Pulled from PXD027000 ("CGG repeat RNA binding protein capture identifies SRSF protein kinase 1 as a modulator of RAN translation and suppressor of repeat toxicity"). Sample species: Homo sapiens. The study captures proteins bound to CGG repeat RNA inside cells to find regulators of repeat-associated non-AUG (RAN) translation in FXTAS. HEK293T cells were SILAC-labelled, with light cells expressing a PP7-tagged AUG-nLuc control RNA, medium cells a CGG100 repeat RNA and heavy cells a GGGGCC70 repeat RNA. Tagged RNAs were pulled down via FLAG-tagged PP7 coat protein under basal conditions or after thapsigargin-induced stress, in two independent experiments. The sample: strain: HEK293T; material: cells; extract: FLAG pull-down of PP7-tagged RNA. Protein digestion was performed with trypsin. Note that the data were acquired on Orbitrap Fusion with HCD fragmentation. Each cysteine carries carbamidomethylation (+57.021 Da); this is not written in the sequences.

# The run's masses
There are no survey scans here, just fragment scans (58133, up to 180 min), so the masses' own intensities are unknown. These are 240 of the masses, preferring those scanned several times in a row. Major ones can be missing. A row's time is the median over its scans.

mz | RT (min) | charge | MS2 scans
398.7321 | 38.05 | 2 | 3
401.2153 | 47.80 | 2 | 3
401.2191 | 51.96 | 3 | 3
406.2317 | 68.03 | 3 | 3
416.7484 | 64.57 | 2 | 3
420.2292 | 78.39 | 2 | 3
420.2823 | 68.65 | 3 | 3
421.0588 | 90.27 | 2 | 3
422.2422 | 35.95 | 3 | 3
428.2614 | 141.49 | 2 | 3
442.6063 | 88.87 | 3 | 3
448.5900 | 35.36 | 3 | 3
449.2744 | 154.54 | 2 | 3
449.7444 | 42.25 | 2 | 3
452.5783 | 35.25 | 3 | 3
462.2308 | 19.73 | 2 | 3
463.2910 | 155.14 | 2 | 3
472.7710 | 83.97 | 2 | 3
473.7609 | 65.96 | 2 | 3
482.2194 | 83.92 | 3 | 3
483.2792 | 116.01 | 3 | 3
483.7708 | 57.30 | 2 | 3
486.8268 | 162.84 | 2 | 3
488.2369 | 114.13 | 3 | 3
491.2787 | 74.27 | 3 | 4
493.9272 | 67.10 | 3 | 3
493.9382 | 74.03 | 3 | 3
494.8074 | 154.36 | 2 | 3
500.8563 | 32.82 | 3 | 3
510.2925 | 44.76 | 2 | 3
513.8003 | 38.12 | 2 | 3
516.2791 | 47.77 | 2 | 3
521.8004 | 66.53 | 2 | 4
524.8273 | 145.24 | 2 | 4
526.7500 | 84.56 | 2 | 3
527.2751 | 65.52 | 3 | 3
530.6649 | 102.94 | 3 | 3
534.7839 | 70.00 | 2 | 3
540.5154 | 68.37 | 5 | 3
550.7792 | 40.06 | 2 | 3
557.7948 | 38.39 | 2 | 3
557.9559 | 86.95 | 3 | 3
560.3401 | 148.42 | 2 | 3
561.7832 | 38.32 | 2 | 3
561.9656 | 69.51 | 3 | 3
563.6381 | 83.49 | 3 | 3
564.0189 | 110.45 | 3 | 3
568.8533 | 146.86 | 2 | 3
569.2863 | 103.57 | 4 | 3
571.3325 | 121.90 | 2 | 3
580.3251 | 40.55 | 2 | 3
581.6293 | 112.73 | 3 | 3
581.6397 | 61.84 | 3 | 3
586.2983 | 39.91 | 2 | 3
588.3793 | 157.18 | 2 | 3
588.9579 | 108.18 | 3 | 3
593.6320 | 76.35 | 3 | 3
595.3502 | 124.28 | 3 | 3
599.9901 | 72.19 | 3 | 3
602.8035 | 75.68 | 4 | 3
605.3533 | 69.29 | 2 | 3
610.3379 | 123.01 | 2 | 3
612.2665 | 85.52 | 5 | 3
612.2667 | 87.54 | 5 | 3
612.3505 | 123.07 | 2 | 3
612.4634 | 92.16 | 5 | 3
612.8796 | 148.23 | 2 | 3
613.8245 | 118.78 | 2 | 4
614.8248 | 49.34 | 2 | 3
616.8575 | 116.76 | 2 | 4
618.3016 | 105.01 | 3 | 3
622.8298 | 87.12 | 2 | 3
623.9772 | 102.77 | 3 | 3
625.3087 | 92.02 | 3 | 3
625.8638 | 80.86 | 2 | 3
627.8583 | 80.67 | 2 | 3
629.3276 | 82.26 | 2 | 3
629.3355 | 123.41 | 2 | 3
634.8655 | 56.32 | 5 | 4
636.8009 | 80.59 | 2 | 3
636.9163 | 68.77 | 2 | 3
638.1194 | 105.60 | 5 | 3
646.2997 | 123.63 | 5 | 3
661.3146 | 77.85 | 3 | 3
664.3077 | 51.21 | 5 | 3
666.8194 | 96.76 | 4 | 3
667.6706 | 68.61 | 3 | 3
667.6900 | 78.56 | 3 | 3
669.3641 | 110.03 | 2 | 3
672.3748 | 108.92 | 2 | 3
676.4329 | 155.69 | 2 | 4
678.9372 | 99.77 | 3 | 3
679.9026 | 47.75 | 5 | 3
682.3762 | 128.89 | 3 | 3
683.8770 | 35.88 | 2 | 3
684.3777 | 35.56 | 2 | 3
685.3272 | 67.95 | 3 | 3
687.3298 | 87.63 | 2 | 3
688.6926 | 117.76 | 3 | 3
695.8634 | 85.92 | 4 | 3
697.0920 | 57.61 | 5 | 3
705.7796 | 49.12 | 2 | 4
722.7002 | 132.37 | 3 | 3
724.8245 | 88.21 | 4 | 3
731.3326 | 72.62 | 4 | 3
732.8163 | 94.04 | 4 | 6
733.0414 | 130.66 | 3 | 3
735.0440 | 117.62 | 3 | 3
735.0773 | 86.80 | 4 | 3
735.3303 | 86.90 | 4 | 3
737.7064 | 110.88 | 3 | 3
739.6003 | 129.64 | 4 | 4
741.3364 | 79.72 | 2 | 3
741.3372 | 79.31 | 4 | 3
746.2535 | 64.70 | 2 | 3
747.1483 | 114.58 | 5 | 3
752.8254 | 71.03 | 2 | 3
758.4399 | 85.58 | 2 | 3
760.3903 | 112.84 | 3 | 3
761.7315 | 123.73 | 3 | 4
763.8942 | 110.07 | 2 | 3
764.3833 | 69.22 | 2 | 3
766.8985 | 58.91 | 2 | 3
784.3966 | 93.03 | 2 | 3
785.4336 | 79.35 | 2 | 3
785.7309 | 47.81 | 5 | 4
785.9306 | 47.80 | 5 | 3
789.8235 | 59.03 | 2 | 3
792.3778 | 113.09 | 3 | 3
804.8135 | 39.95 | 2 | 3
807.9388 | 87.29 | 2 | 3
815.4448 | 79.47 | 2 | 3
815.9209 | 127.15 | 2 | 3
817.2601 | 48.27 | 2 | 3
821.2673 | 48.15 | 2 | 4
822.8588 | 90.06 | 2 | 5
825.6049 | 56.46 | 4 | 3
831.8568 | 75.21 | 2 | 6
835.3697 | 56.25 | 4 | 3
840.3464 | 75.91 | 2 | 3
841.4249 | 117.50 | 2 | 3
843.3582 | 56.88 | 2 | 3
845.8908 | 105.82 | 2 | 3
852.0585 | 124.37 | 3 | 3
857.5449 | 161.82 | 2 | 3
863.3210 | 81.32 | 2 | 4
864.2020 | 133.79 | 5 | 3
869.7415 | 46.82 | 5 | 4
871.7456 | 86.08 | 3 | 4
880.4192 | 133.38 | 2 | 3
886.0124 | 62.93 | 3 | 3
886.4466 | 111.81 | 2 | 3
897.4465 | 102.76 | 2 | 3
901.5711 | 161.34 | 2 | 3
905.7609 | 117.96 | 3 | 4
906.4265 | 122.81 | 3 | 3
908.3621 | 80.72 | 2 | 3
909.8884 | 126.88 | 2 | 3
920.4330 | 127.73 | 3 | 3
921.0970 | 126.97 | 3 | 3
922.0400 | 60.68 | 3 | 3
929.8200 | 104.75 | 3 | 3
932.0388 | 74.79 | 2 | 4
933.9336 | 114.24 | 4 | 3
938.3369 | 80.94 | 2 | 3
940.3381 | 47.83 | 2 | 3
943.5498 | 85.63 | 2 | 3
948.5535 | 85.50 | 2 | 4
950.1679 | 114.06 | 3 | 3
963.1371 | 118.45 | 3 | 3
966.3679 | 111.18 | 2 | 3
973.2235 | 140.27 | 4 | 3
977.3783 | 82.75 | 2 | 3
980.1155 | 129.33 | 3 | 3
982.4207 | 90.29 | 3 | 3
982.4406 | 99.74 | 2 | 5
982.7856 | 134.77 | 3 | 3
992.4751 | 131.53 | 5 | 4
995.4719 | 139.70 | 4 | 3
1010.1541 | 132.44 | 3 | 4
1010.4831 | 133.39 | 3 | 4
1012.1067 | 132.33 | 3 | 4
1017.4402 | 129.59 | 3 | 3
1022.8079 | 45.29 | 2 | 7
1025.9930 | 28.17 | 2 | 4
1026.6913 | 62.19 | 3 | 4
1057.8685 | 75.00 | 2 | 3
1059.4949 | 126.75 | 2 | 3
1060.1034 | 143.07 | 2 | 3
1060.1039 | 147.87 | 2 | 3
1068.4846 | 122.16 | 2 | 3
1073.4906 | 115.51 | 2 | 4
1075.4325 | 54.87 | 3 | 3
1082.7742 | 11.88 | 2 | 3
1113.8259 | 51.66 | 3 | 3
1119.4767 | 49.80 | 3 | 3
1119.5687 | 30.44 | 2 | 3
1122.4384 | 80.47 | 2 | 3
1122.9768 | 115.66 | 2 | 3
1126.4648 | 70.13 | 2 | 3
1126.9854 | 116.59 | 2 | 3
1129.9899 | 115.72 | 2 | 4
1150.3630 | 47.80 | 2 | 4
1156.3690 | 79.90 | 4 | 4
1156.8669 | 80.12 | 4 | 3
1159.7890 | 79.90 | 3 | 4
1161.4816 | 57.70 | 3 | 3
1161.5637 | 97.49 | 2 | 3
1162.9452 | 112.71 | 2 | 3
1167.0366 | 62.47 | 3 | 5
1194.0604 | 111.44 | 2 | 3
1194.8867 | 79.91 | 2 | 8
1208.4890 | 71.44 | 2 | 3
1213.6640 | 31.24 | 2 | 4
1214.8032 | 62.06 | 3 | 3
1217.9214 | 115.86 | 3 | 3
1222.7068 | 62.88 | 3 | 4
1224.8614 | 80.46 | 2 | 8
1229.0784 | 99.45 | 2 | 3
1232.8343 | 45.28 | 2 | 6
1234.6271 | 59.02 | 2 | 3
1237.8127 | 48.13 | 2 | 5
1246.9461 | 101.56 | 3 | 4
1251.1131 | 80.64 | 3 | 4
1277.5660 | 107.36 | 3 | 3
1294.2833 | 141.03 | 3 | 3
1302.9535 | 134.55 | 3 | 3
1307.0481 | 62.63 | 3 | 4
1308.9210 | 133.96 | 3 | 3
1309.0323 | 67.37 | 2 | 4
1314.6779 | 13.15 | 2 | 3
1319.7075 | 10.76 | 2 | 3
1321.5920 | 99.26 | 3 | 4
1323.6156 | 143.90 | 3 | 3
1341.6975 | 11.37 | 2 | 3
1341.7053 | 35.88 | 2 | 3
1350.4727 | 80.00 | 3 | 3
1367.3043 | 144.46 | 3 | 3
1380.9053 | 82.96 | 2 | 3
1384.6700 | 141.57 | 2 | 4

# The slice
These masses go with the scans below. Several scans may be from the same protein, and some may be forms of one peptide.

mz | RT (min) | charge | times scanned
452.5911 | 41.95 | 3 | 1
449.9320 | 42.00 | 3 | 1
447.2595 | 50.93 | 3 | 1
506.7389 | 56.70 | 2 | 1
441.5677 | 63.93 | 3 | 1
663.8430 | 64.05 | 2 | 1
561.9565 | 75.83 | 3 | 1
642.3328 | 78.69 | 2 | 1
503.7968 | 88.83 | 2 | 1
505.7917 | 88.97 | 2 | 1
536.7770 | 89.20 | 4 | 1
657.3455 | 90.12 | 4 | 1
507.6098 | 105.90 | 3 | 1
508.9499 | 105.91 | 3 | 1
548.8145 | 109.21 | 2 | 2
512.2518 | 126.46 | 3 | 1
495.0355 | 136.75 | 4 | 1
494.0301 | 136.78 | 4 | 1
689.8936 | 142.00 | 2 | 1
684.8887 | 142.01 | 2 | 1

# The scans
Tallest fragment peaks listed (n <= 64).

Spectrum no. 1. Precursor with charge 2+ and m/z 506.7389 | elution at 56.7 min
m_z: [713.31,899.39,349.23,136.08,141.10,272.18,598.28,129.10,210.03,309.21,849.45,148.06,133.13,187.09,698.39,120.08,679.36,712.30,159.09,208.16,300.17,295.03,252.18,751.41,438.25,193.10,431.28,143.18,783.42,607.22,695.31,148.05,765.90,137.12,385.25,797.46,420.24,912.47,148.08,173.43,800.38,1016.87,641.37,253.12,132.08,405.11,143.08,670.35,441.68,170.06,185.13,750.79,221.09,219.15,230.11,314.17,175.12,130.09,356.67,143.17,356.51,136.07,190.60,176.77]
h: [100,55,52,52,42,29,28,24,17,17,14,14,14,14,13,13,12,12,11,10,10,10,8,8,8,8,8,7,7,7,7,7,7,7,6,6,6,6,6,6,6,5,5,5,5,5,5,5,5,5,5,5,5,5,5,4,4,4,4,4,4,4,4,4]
Peptide call: LWDCETGK[Label:2H(4)] (99%)
Ion assignments:
y6 713.31
y7 899.39
a2 272.18
y5 598.28
y3 309.21
y1-H2O 133.13
imm W 159.09
y2 208.16
b2 300.17
y4 438.25
y4-H2O 420.24
int. DCE 405.11
y7-NH3++ 441.68

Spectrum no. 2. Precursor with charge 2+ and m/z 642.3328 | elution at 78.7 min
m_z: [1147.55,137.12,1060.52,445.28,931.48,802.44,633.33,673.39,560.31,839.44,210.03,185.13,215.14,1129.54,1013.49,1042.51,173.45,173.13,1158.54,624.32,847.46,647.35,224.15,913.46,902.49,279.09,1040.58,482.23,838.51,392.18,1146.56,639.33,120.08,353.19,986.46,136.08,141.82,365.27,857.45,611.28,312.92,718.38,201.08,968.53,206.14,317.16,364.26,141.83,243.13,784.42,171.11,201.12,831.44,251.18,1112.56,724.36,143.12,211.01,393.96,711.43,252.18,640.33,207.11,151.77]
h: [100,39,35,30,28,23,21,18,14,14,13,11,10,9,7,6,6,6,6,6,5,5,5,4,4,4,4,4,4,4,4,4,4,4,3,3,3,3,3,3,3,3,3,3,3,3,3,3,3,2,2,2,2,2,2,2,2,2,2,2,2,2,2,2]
Peptide call: K[Label:13C(6)15N(2)]SEEEIDFLR[Label:13C(6)15N(4)] (99%)
Ion assignments:
y9 1147.55
y8 1060.52
y3 445.28
y7 931.48
y6 802.44
precursor-H2O++ 633.33
y5 673.39
y4 560.31
y1 185.13
y9-H2O 1129.54
y8-H2O 1042.51
b2 224.15
y7-H2O 913.46
b4 482.23
imm F 120.08
b3 353.19
b8 986.46
b5 611.28
b2-H2O 206.14
y6-H2O 784.42
b6 724.36

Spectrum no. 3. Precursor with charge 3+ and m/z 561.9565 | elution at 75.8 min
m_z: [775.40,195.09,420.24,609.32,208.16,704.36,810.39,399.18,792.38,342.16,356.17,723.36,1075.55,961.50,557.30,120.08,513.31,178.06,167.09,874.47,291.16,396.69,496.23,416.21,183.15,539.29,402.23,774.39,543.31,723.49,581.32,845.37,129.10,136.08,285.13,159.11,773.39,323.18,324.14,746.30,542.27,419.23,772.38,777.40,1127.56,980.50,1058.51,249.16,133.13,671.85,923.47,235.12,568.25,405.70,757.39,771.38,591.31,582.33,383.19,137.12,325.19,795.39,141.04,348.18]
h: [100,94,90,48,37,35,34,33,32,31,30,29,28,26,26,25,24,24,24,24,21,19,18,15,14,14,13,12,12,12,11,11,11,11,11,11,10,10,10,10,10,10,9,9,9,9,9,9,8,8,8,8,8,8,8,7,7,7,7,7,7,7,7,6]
Peptide call: GHFGPINSVAFHPDGK[Label:2H(4)] (99%)
Ion assignments:
y7 775.40
b2 195.09
y4 420.24
b6 609.32
y2 208.16
y6 704.36
b8 810.39
b4 399.18
b8-H2O 792.38
b3 342.16
int. AFH 356.17
b7 723.36
y10 1075.55
y9 961.50
y5 557.30
imm F 120.08
a2 167.09
y8 874.47
b8-H2O++ 396.69
b5 496.23
y5-H2O 539.29
y4-H2O 402.23
a6 581.32
int. HF 285.13
y3 323.18
b3-H2O 324.14
b11 1127.56
b10 980.50
y10-NH3 1058.51
y1-H2O 133.13
y13++ 671.85
int. HP 235.12
b8++ 405.70
y7-H2O 757.39
b6-H2O 591.31
int. PINSVA 582.33
int. PIN 325.19

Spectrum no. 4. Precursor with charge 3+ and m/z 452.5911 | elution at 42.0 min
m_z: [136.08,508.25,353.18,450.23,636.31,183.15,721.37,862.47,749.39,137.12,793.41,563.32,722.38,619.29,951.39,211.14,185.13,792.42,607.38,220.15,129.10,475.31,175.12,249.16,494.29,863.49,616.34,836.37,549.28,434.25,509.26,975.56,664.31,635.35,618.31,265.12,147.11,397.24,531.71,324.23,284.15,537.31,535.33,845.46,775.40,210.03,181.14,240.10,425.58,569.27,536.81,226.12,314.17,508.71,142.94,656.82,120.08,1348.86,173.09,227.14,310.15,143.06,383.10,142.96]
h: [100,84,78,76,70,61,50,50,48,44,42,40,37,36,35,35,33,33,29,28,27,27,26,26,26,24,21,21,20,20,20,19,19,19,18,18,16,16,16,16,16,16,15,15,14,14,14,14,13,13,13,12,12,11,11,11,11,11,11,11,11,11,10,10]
Peptide call: M[Oxidation]K[Label:13C(6)15N(2)]PILLQGHER[Label:13C(6)15N(4)] (99%)
Ion assignments:
y4 508.25
y5 636.31
y7 862.47
y6 749.39
y5-NH3 619.29
y1 185.13
b5 607.38
b2-CH4SO 220.15
b4 494.29
y8 975.56
y5-H2O 618.31
int. PIL 324.23
b2 284.15
y9++ 13C 537.31
y7-NH3 845.46
y9++ 536.81
y3++ 226.12
y2 314.17
y5-NH3++ 310.15

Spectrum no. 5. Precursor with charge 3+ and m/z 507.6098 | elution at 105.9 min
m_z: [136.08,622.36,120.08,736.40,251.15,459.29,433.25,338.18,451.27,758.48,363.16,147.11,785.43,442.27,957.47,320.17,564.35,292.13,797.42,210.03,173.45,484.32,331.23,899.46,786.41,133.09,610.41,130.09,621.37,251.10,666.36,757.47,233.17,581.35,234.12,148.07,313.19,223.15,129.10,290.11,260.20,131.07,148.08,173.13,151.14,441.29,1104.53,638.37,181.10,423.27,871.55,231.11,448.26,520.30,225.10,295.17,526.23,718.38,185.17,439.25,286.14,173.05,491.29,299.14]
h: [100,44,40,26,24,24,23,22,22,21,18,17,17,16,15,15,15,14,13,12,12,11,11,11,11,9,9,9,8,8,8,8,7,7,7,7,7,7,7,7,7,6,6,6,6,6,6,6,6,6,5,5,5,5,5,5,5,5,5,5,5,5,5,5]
Peptide call: LHSLLGDYYQAIK (99%)
Ion assignments:
imm Y 136.08
y5 622.36
b7 736.40
b2 251.15
y4 459.29
b4-H2O 433.25
b3 338.18
b4 451.27
int. YQA 363.16
y1 147.11
y6 785.43
y4-NH3 442.27
y8 957.47
b3-H2O 320.17
b5 564.35
int. YQ 292.13
y3 331.23
b8 899.46
y1-NH3 130.09
b6 621.37
int. QAI 313.19
a2 223.15
y1-H2O 129.10
y2 260.20
y4-H2O 441.29
a4 423.27
int. HS 225.10
int. YYQA 526.23
b7-H2O 718.38
int. LGD 286.14
int. GD 173.05

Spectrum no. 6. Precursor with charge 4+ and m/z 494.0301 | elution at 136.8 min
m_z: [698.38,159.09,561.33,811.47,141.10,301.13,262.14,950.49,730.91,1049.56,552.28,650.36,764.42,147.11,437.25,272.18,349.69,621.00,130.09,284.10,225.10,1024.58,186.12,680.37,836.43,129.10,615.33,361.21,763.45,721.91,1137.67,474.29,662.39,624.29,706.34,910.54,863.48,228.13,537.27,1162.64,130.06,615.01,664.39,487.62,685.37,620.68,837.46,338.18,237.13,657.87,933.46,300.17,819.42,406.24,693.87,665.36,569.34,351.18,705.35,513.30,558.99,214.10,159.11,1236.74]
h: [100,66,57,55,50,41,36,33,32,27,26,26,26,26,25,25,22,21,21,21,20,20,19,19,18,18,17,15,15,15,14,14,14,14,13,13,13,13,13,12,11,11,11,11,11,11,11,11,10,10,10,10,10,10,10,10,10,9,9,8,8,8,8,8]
Peptide call: IWNVHSVLNVLHSLVDK (99%)
Ion assignments:
y6 698.38
imm W 159.09
y5 561.33
y7 811.47
int. WN 301.13
y2 262.14
y13++ 730.91
y1 147.11
int. HSVL 437.25
a2 272.18
y6++ 349.69
y1-NH3 130.09
int. HS 225.10
y9 1024.58
y6-H2O 680.37
b7 836.43
y1-H2O 129.10
y3 361.21
y13-H2O++ 721.91
y10 1137.67
y4 474.29
y12++ 662.39
y8 910.54
int. LN 228.13
b10 1162.64
y13+++ 487.62
y16+++ 620.68
y15++ 837.46
int. LHS 338.18
int. VH 237.13
b2 300.17
b7-NH3 819.42
y7++ 406.24
y10++ 569.34
int. NVH 351.18
y11 1236.74

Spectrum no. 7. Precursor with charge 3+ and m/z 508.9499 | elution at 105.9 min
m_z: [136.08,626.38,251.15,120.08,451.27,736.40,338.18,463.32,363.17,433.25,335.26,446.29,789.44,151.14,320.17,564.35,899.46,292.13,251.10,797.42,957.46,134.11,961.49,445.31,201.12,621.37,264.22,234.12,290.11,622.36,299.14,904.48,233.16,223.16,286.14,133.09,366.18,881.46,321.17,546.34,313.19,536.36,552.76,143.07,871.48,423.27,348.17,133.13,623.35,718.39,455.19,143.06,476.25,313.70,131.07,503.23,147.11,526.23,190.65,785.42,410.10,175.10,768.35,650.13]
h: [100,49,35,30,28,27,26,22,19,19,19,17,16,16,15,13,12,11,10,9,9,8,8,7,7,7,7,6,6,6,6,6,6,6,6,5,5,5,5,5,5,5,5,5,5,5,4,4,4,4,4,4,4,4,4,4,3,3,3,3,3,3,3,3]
Compared with scan 5, this peptide measures about 4.02 Da heavier. Shared peaks include that scan's b2, b3, b4, b5, b6, b7 and b8. Moved by the same mass: scan 5's y1 to 151.14, y2 to 264.22, y3 to 335.26, y4 to 463.32, y5 to 626.38.
Peptide call: LHSLLGDYYQAIK[Label:2H(4)] (99%)
Ion assignments:
imm Y 136.08
y5 626.38
b2 251.15
b4 451.27
b7 736.40
b3 338.18
y4 463.32
int. YQA 363.17
b4-H2O 433.25
y3 335.26
y4-NH3 446.29
y6 789.44
y1 151.14
b3-H2O 320.17
b5 564.35
b8 899.46
int. YQ 292.13
y1-NH3 134.11
y8 961.49
y4-H2O 445.31
int. SL 201.12
b6 621.37
y2 264.22
y7 904.48
a2 223.16
int. LGD 286.14
b8-H2O 881.46
b5-H2O 546.34
int. QAI 313.19
a4 423.27
y1-H2O 133.13
b7-H2O 718.39
int. YYQ 455.19
int. YQAI 476.25
y5++ 313.70
int. YYQA 526.23

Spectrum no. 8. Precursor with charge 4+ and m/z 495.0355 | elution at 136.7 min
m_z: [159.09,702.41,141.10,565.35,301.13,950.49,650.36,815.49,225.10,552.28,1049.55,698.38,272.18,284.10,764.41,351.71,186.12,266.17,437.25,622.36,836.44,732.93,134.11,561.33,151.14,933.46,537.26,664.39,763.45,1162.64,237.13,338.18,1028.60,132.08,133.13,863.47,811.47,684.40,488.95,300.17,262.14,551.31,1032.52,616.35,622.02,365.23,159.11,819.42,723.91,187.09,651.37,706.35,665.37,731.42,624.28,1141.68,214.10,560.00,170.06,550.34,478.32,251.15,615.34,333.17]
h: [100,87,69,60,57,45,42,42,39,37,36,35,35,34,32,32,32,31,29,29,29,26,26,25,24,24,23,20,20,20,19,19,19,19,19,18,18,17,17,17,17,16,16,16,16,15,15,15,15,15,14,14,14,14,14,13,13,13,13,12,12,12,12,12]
Compared with scan 6, this peptide measures about 4.02 Da heavier. Recurring here: that scan's b2, b7 and b10. Moved by the same mass: scan 6's y1 to 151.14, y2 to 266.17, y3 to 365.23, y4 to 478.32, y5 to 565.35.
Peptide call: IWNVHSVLNVLHSLVDK[Label:2H(4)] (99%)
Ion assignments:
imm W 159.09
y6 702.41
y5 565.35
int. WN 301.13
y7 815.49
int. HS 225.10
b12-NH3++ 698.38
a2 272.18
y6++ 351.71
y2 266.17
int. HSVL 437.25
y16+++ 13C 622.36
b7 836.44
y13++ 732.93
y1-NH3 134.11
y1 151.14
int. WNVH 537.26
y12++ 664.39
b10 1162.64
int. VH 237.13
int. LHS 338.18
y9 1028.60
y1-H2O 133.13
y6-H2O 684.40
y13+++ 488.95
b2 300.17
y16+++ 622.02
y3 365.23
b7-NH3 819.42
y10 1141.68
y4 478.32
int. LH 251.15

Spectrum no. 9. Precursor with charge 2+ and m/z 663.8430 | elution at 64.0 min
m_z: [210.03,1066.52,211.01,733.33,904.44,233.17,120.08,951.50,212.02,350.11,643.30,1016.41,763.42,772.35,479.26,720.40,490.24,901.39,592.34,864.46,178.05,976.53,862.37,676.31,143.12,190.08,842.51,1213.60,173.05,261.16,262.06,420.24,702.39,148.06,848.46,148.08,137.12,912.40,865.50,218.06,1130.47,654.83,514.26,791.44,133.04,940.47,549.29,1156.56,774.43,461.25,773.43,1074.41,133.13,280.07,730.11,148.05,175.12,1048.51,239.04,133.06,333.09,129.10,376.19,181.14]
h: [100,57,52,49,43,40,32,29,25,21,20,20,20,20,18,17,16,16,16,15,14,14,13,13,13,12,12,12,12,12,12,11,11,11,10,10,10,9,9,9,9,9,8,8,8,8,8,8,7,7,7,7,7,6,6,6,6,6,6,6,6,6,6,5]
Peptide call: LFDSTTLEHQK[Label:13C(6)15N(2)] (99%)
Ion assignments:
y9 1066.52
a2 233.17
imm F 120.08
y8 951.50
y6 763.42
y7 864.46
y10 1213.60
b2 261.16
y3 420.24
y1-H2O 137.12
precursor-H2O++ 654.83
y4 549.29
y9-H2O 1048.51
b3 376.19

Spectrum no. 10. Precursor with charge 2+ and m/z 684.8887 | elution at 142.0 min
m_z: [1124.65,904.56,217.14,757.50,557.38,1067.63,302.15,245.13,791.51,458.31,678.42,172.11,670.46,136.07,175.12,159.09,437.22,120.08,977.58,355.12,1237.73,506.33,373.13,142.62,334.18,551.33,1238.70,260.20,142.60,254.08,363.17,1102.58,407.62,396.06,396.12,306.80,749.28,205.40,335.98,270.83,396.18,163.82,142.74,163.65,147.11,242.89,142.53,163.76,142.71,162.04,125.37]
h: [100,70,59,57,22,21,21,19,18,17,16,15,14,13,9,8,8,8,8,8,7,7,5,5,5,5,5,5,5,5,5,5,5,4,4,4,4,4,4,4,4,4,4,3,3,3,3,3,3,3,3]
Peptide call: MLGYFSLVGLLR (99%)
Ion assignments:
y10 1124.65
y8 904.56
a2 217.14
y7 757.50
y5 557.38
y9 1067.63
b3 302.15
b2 245.13
y4 458.31
y6 670.46
imm Y 136.07
y1 175.12
imm F 120.08
y11 1237.73
int. LGY 334.18
Probable co-eluting peptide: DSSTWLTAFVLK (2+, m/z 684.36): y1 147.11, y2 260.20, y4 506.33, y6 678.42, y7 791.51, y8 977.58

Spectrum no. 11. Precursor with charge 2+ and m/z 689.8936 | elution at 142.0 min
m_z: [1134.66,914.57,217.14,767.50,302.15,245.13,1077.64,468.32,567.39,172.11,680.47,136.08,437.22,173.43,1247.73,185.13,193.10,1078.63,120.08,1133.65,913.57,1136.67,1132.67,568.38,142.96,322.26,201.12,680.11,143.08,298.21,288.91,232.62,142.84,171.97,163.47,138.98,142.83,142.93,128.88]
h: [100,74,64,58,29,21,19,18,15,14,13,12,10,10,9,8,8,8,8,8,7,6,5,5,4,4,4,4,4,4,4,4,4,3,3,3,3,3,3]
Relative to scan 10, the neutral mass is about 10.01 Da heavier. Shared peaks include scan 10's b2 and b3. Moved by the same mass: that scan's y1 to 185.13, y4 to 468.32, y5 to 567.39, y6 to 680.47, y7 to 767.50.
Peptide call: MLGYFSLVGLLR[Label:13C(6)15N(4)] (99%)
Ion assignments:
y10 1134.66
y8 914.57
a2 217.14
y7 767.50
b3 302.15
b2 245.13
y9 1077.64
y4 468.32
y5 567.39
y6 680.47
imm Y 136.08
y11 1247.73
y1 185.13
imm F 120.08
int. SL 201.12
y2 298.21

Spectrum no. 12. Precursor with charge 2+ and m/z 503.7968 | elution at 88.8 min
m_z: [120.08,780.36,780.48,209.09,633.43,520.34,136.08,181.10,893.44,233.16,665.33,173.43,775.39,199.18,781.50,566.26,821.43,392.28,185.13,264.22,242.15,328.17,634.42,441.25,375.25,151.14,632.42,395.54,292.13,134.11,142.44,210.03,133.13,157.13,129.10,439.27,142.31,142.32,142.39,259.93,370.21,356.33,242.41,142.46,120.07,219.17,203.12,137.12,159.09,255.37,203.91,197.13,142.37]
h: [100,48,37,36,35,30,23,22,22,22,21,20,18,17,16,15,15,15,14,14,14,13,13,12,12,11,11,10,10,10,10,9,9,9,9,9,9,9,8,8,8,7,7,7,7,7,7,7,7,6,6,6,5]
Peptide call: EPFLQQLK[Label:2H(4)] (99%)
Ion assignments:
imm F 120.08
y6 780.48
b2-H2O 209.09
y5 633.43
y4 520.34
y3 392.28
y2 264.22
y3-NH3 375.25
y1 151.14
y1-NH3 134.11
y1-H2O 133.13
y7++ 439.27
int. LQQ 370.21

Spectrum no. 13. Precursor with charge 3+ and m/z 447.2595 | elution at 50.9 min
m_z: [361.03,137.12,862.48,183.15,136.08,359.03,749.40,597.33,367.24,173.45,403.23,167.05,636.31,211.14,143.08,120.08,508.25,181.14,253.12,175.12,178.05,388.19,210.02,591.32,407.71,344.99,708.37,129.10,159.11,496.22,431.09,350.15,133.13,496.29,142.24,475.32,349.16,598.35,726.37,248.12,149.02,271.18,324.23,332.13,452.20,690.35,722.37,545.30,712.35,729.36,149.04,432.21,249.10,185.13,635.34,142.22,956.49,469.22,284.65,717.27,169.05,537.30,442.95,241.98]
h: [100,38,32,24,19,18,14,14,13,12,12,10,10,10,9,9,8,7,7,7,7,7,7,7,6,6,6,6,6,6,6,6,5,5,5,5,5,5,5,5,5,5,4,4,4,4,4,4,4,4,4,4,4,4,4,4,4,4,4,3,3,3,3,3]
Peptide call: MK[Label:13C(6)15N(2)]PILLQGHER[Label:13C(6)15N(4)] (45%) or none of these (55%)
Ion assignments:
y7 862.48
y6 749.40
y5 636.31
y4 508.25
y1 185.13

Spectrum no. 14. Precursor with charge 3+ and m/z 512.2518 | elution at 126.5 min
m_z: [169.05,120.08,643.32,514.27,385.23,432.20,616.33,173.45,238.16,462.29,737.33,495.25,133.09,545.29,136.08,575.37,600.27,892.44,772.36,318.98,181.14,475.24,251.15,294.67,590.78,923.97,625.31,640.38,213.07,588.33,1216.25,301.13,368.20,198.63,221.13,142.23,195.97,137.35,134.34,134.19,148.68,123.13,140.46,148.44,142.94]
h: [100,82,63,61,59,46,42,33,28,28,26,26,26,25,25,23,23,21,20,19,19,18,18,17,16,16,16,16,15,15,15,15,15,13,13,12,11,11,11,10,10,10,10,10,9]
Peptide call: FFHLAFEEEFGR[Label:13C(6)] (99%)
Ion assignments:
imm F 120.08
y5 643.32
y4 514.27
y3 385.23
b3 432.20
b5 616.33
y2 238.16
b4 545.29
b7 892.44
y6 772.36
y1 181.14
int. HL 251.15
y5-H2O 625.31
a5 588.33
y3-NH3 368.20
y2-NH3 221.13

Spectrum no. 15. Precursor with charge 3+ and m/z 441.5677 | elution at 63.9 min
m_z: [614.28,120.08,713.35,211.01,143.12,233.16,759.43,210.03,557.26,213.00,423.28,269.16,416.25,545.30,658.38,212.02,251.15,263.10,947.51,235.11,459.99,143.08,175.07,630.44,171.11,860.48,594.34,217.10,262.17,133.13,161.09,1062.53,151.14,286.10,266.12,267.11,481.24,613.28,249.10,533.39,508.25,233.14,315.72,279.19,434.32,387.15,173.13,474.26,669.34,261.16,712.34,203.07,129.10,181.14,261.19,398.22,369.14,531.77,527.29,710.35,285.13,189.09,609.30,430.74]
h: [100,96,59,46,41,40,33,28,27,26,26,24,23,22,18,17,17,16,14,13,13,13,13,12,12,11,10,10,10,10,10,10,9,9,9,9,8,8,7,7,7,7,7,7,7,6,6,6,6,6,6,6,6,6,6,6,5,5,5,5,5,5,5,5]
Compared with scan 9, this peptide measures about 3.99 Da lighter. Shared peaks include that scan's b2. Moved by the same mass: that scan's y3 to 416.25, y4 to 545.30, y6 to 759.43, y7 to 860.48, y8 to 947.51.
Peptide call: LFDSTTLEHQK[Label:2H(4)] (99%)
Ion assignments:
imm F 120.08
a2 233.16
y6 759.43
y3 416.25
y4 545.30
y5 658.38
y8 947.51
y7 860.48
y2-NH3 262.17
y1-H2O 133.13
y9 1062.53
y1 151.14
int. TLEH 481.24
int. LEHQ 508.25
y2 279.19
y8++ 474.26
b2 261.16
y2-H2O 261.19
y9++ 531.77
y4-H2O 527.29
y7++ 430.74

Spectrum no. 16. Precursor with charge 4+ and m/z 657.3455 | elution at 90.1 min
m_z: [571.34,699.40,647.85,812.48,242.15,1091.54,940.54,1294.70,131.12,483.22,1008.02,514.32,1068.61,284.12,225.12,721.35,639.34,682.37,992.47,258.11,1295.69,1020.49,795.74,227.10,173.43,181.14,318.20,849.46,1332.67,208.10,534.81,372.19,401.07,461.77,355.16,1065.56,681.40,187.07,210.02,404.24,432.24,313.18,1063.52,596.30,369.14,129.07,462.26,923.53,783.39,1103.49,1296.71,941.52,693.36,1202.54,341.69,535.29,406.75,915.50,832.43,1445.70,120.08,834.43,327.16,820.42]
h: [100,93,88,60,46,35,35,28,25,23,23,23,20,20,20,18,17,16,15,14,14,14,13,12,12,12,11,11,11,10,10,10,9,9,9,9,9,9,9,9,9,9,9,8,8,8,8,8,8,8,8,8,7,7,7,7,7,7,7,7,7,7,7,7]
Peptide call: IQAGEIGEMK[Label:2H(4)]DGVPEGAQLQGPVHR[Label:13C(6)] (99%)
Ion assignments:
y5 571.34
y6 699.40
y12++ 647.85
y7 812.48
b2 242.15
y8 940.54
y12 1294.70
int. PEGAQ 483.22
y19++ 1008.02
y4 514.32
y10 1068.61
int. PEG 284.12
b2-NH3 225.12
y12-NH3++ 639.34
y6-NH3 682.37
int. AGE 258.11
y23+++ 795.74
int. PE 227.10
y1 181.14
y2 318.20
y16++ 849.46
b13 1332.67
y10++ 534.81
int. PEGA 355.16
int. GE 187.07
int. K[Label:2H(4)]DGV 404.24
y12+++ 432.24
b3 313.18
int. PEGAQL 596.30
int. AG 129.07
y8-NH3++ 462.26
y8-NH3 923.53
y6-NH3++ 341.69
y7++ 406.75

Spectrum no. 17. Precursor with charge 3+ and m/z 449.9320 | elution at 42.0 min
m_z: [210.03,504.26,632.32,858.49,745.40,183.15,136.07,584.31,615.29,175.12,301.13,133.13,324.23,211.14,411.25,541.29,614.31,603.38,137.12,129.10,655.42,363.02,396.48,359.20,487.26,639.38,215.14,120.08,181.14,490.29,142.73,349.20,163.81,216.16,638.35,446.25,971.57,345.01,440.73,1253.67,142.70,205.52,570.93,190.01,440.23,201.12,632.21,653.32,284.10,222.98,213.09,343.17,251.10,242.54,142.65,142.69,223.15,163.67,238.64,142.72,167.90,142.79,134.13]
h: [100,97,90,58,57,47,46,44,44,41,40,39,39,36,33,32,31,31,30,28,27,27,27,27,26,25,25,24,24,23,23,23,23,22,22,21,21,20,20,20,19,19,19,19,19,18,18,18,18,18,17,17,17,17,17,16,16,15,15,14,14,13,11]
Peptide call: M[Oxidation]K[Label:2H(4)]PILLQGHER[Label:13C(6)] (95%)
Ion assignments:
y4 504.26
y5 632.32
y7 858.49
y6 745.40
y5-NH3 615.29
int. PIL 324.23
y5-H2O 614.31
b5 603.38
b3-H2O 359.20
y1 181.14
b4 490.29
b2-CH4SO 216.16
y8 971.57

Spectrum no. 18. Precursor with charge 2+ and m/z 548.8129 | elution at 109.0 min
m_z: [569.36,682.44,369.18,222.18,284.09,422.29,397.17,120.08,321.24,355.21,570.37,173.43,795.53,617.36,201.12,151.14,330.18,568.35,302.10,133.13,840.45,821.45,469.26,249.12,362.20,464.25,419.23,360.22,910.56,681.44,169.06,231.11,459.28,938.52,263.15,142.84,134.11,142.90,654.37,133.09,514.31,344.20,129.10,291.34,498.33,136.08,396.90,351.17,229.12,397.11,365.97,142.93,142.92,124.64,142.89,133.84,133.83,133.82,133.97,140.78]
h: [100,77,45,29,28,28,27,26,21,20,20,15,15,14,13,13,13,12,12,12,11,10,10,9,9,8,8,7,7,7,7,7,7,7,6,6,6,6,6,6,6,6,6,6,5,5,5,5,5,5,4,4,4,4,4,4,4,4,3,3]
Peptide call: EGDLLFTVAK[Label:2H(4)] (99%)
Ion assignments:
y5 569.36
y6 682.44
y2 222.18
b3-H2O 284.09
y4 422.29
b4-H2O 397.17
imm F 120.08
y3 321.24
y7 795.53
int. TV 201.12
y1 151.14
b3 302.10
y1-H2O 133.13
int. FT 249.12
int. FTVA 419.23
y8 910.56
b2-H2O 169.06
int. FT-H2O 231.11
y1-NH3 134.11
int. DL 229.12

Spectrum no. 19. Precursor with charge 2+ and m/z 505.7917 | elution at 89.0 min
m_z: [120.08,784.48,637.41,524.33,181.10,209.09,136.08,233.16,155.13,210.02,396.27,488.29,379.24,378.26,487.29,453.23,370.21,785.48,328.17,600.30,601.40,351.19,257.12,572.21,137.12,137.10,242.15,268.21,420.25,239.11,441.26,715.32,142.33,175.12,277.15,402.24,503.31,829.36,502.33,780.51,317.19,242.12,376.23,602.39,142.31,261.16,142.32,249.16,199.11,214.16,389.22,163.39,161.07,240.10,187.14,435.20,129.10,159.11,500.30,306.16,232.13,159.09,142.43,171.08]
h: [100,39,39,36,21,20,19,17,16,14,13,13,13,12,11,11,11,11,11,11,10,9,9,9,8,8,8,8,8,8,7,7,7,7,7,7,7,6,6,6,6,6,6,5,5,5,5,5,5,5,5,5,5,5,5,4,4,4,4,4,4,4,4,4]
Relative to scan 12, the neutral mass is about 3.99 Da heavier. Moved by the same mass: scan 12's y1 to 155.13, y2 to 268.21, y3 to 396.27, y4 to 524.33, y5 to 637.41.
Peptide call: EPFLQQLK[Label:13C(6)15N(2)] (99%)
Ion assignments:
imm F 120.08
y6 784.48
y5 637.41
y4 524.33
b2-H2O 209.09
int. FL-CO 233.16
y1 155.13
y3 396.27
y3-NH3 379.24
y3-H2O 378.26
int. LQQ 370.21
int. QQ 257.12
y1-H2O 137.12
int. LQ 242.15
y2 268.21
y7++ 441.26
int. FL 261.16
a2 199.11
int. FLQ 389.22

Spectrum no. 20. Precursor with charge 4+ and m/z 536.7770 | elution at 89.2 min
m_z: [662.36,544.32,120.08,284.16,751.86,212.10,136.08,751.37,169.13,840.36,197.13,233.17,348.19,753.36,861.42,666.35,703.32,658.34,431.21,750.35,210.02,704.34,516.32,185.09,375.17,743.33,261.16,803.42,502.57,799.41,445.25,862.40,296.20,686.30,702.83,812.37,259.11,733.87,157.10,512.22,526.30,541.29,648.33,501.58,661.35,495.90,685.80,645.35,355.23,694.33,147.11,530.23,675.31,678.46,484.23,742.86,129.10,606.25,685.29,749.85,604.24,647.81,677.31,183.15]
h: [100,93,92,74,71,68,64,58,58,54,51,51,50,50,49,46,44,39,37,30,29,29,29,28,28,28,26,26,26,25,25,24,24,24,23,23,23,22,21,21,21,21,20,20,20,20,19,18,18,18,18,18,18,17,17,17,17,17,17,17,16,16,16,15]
Peptide call: FLSPVVPNYDNVHPNYHK[Label:2H(4)] (99%)
Ion assignments:
y5 662.36
b5 544.32
imm F 120.08
int. SPV 284.16
imm Y 136.08
y12++ 751.37
a2 233.17
b3 348.19
y17+++ 666.35
a5 516.32
int. PNY 375.17
b2 261.16
y6 799.41
b4 445.25
int. PVV 296.20
y11++ 702.83
b5-H2O 526.30
y11-NH3++ 694.33
int. PNYDN 604.24

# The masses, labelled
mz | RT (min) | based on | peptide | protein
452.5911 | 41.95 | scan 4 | M[Oxidation]K[Label:13C(6)15N(2)]PILLQGHER[Label:13C(6)15N(4)] | EIF3I
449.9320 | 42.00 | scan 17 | M[Oxidation]K[Label:2H(4)]PILLQGHER[Label:13C(6)] | EIF3I
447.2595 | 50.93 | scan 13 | MK[Label:13C(6)15N(2)]PILLQGHER[Label:13C(6)15N(4)] (only a guess) | EIF3I, if the peptide is right
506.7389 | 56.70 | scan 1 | LWDCETGK[Label:2H(4)] | EIF3I
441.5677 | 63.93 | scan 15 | LFDSTTLEHQK[Label:2H(4)] | EIF3I
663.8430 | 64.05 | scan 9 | LFDSTTLEHQK[Label:13C(6)15N(2)] | EIF3I
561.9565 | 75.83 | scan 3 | GHFGPINSVAFHPDGK[Label:2H(4)] | EIF3I
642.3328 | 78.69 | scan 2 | K[Label:13C(6)15N(2)]SEEEIDFLR[Label:13C(6)15N(4)] | EIF3L
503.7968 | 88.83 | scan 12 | EPFLQQLK[Label:2H(4)] | EIF3L
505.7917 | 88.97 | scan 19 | EPFLQQLK[Label:13C(6)15N(2)] | EIF3L
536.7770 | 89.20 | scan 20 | FLSPVVPNYDNVHPNYHK[Label:2H(4)] | EIF3L
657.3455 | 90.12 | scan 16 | IQAGEIGEMK[Label:2H(4)]DGVPEGAQLQGPVHR[Label:13C(6)] | YBX3
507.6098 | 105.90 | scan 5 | LHSLLGDYYQAIK | EIF3L
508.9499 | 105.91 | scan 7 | LHSLLGDYYQAIK[Label:2H(4)] | EIF3L
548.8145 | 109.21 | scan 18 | EGDLLFTVAK[Label:2H(4)] | EIF3I
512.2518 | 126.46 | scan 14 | FFHLAFEEEFGR[Label:13C(6)] | EIF3I
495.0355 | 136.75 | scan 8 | IWNVHSVLNVLHSLVDK[Label:2H(4)] | EIF3L
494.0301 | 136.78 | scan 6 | IWNVHSVLNVLHSLVDK | EIF3L
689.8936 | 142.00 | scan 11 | MLGYFSLVGLLR[Label:13C(6)15N(4)] | EIF3L
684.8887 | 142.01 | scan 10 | MLGYFSLVGLLR | EIF3L

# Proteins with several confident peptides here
- Scans 1, 3, 4, 9, 14, 15, 17 and 18: 6 peptides of Eukaryotic translation initiation factor 3 subunit I (EIF3I, Q13347). These scans cover residues 1-11, 21-30, 78-85, 214-224, 269-280 and 283-298 of its 325 residues. Scan 13 may belong here too.
- Scans 2, 5, 6, 7, 8, 10, 11, 12, 19 and 20: 6 peptides of Eukaryotic translation initiation factor 3 subunit L (EIF3L, Q9Y262). These scans cover residues 207-216, 221-237, 268-292 and 420-445 of its 564 residues.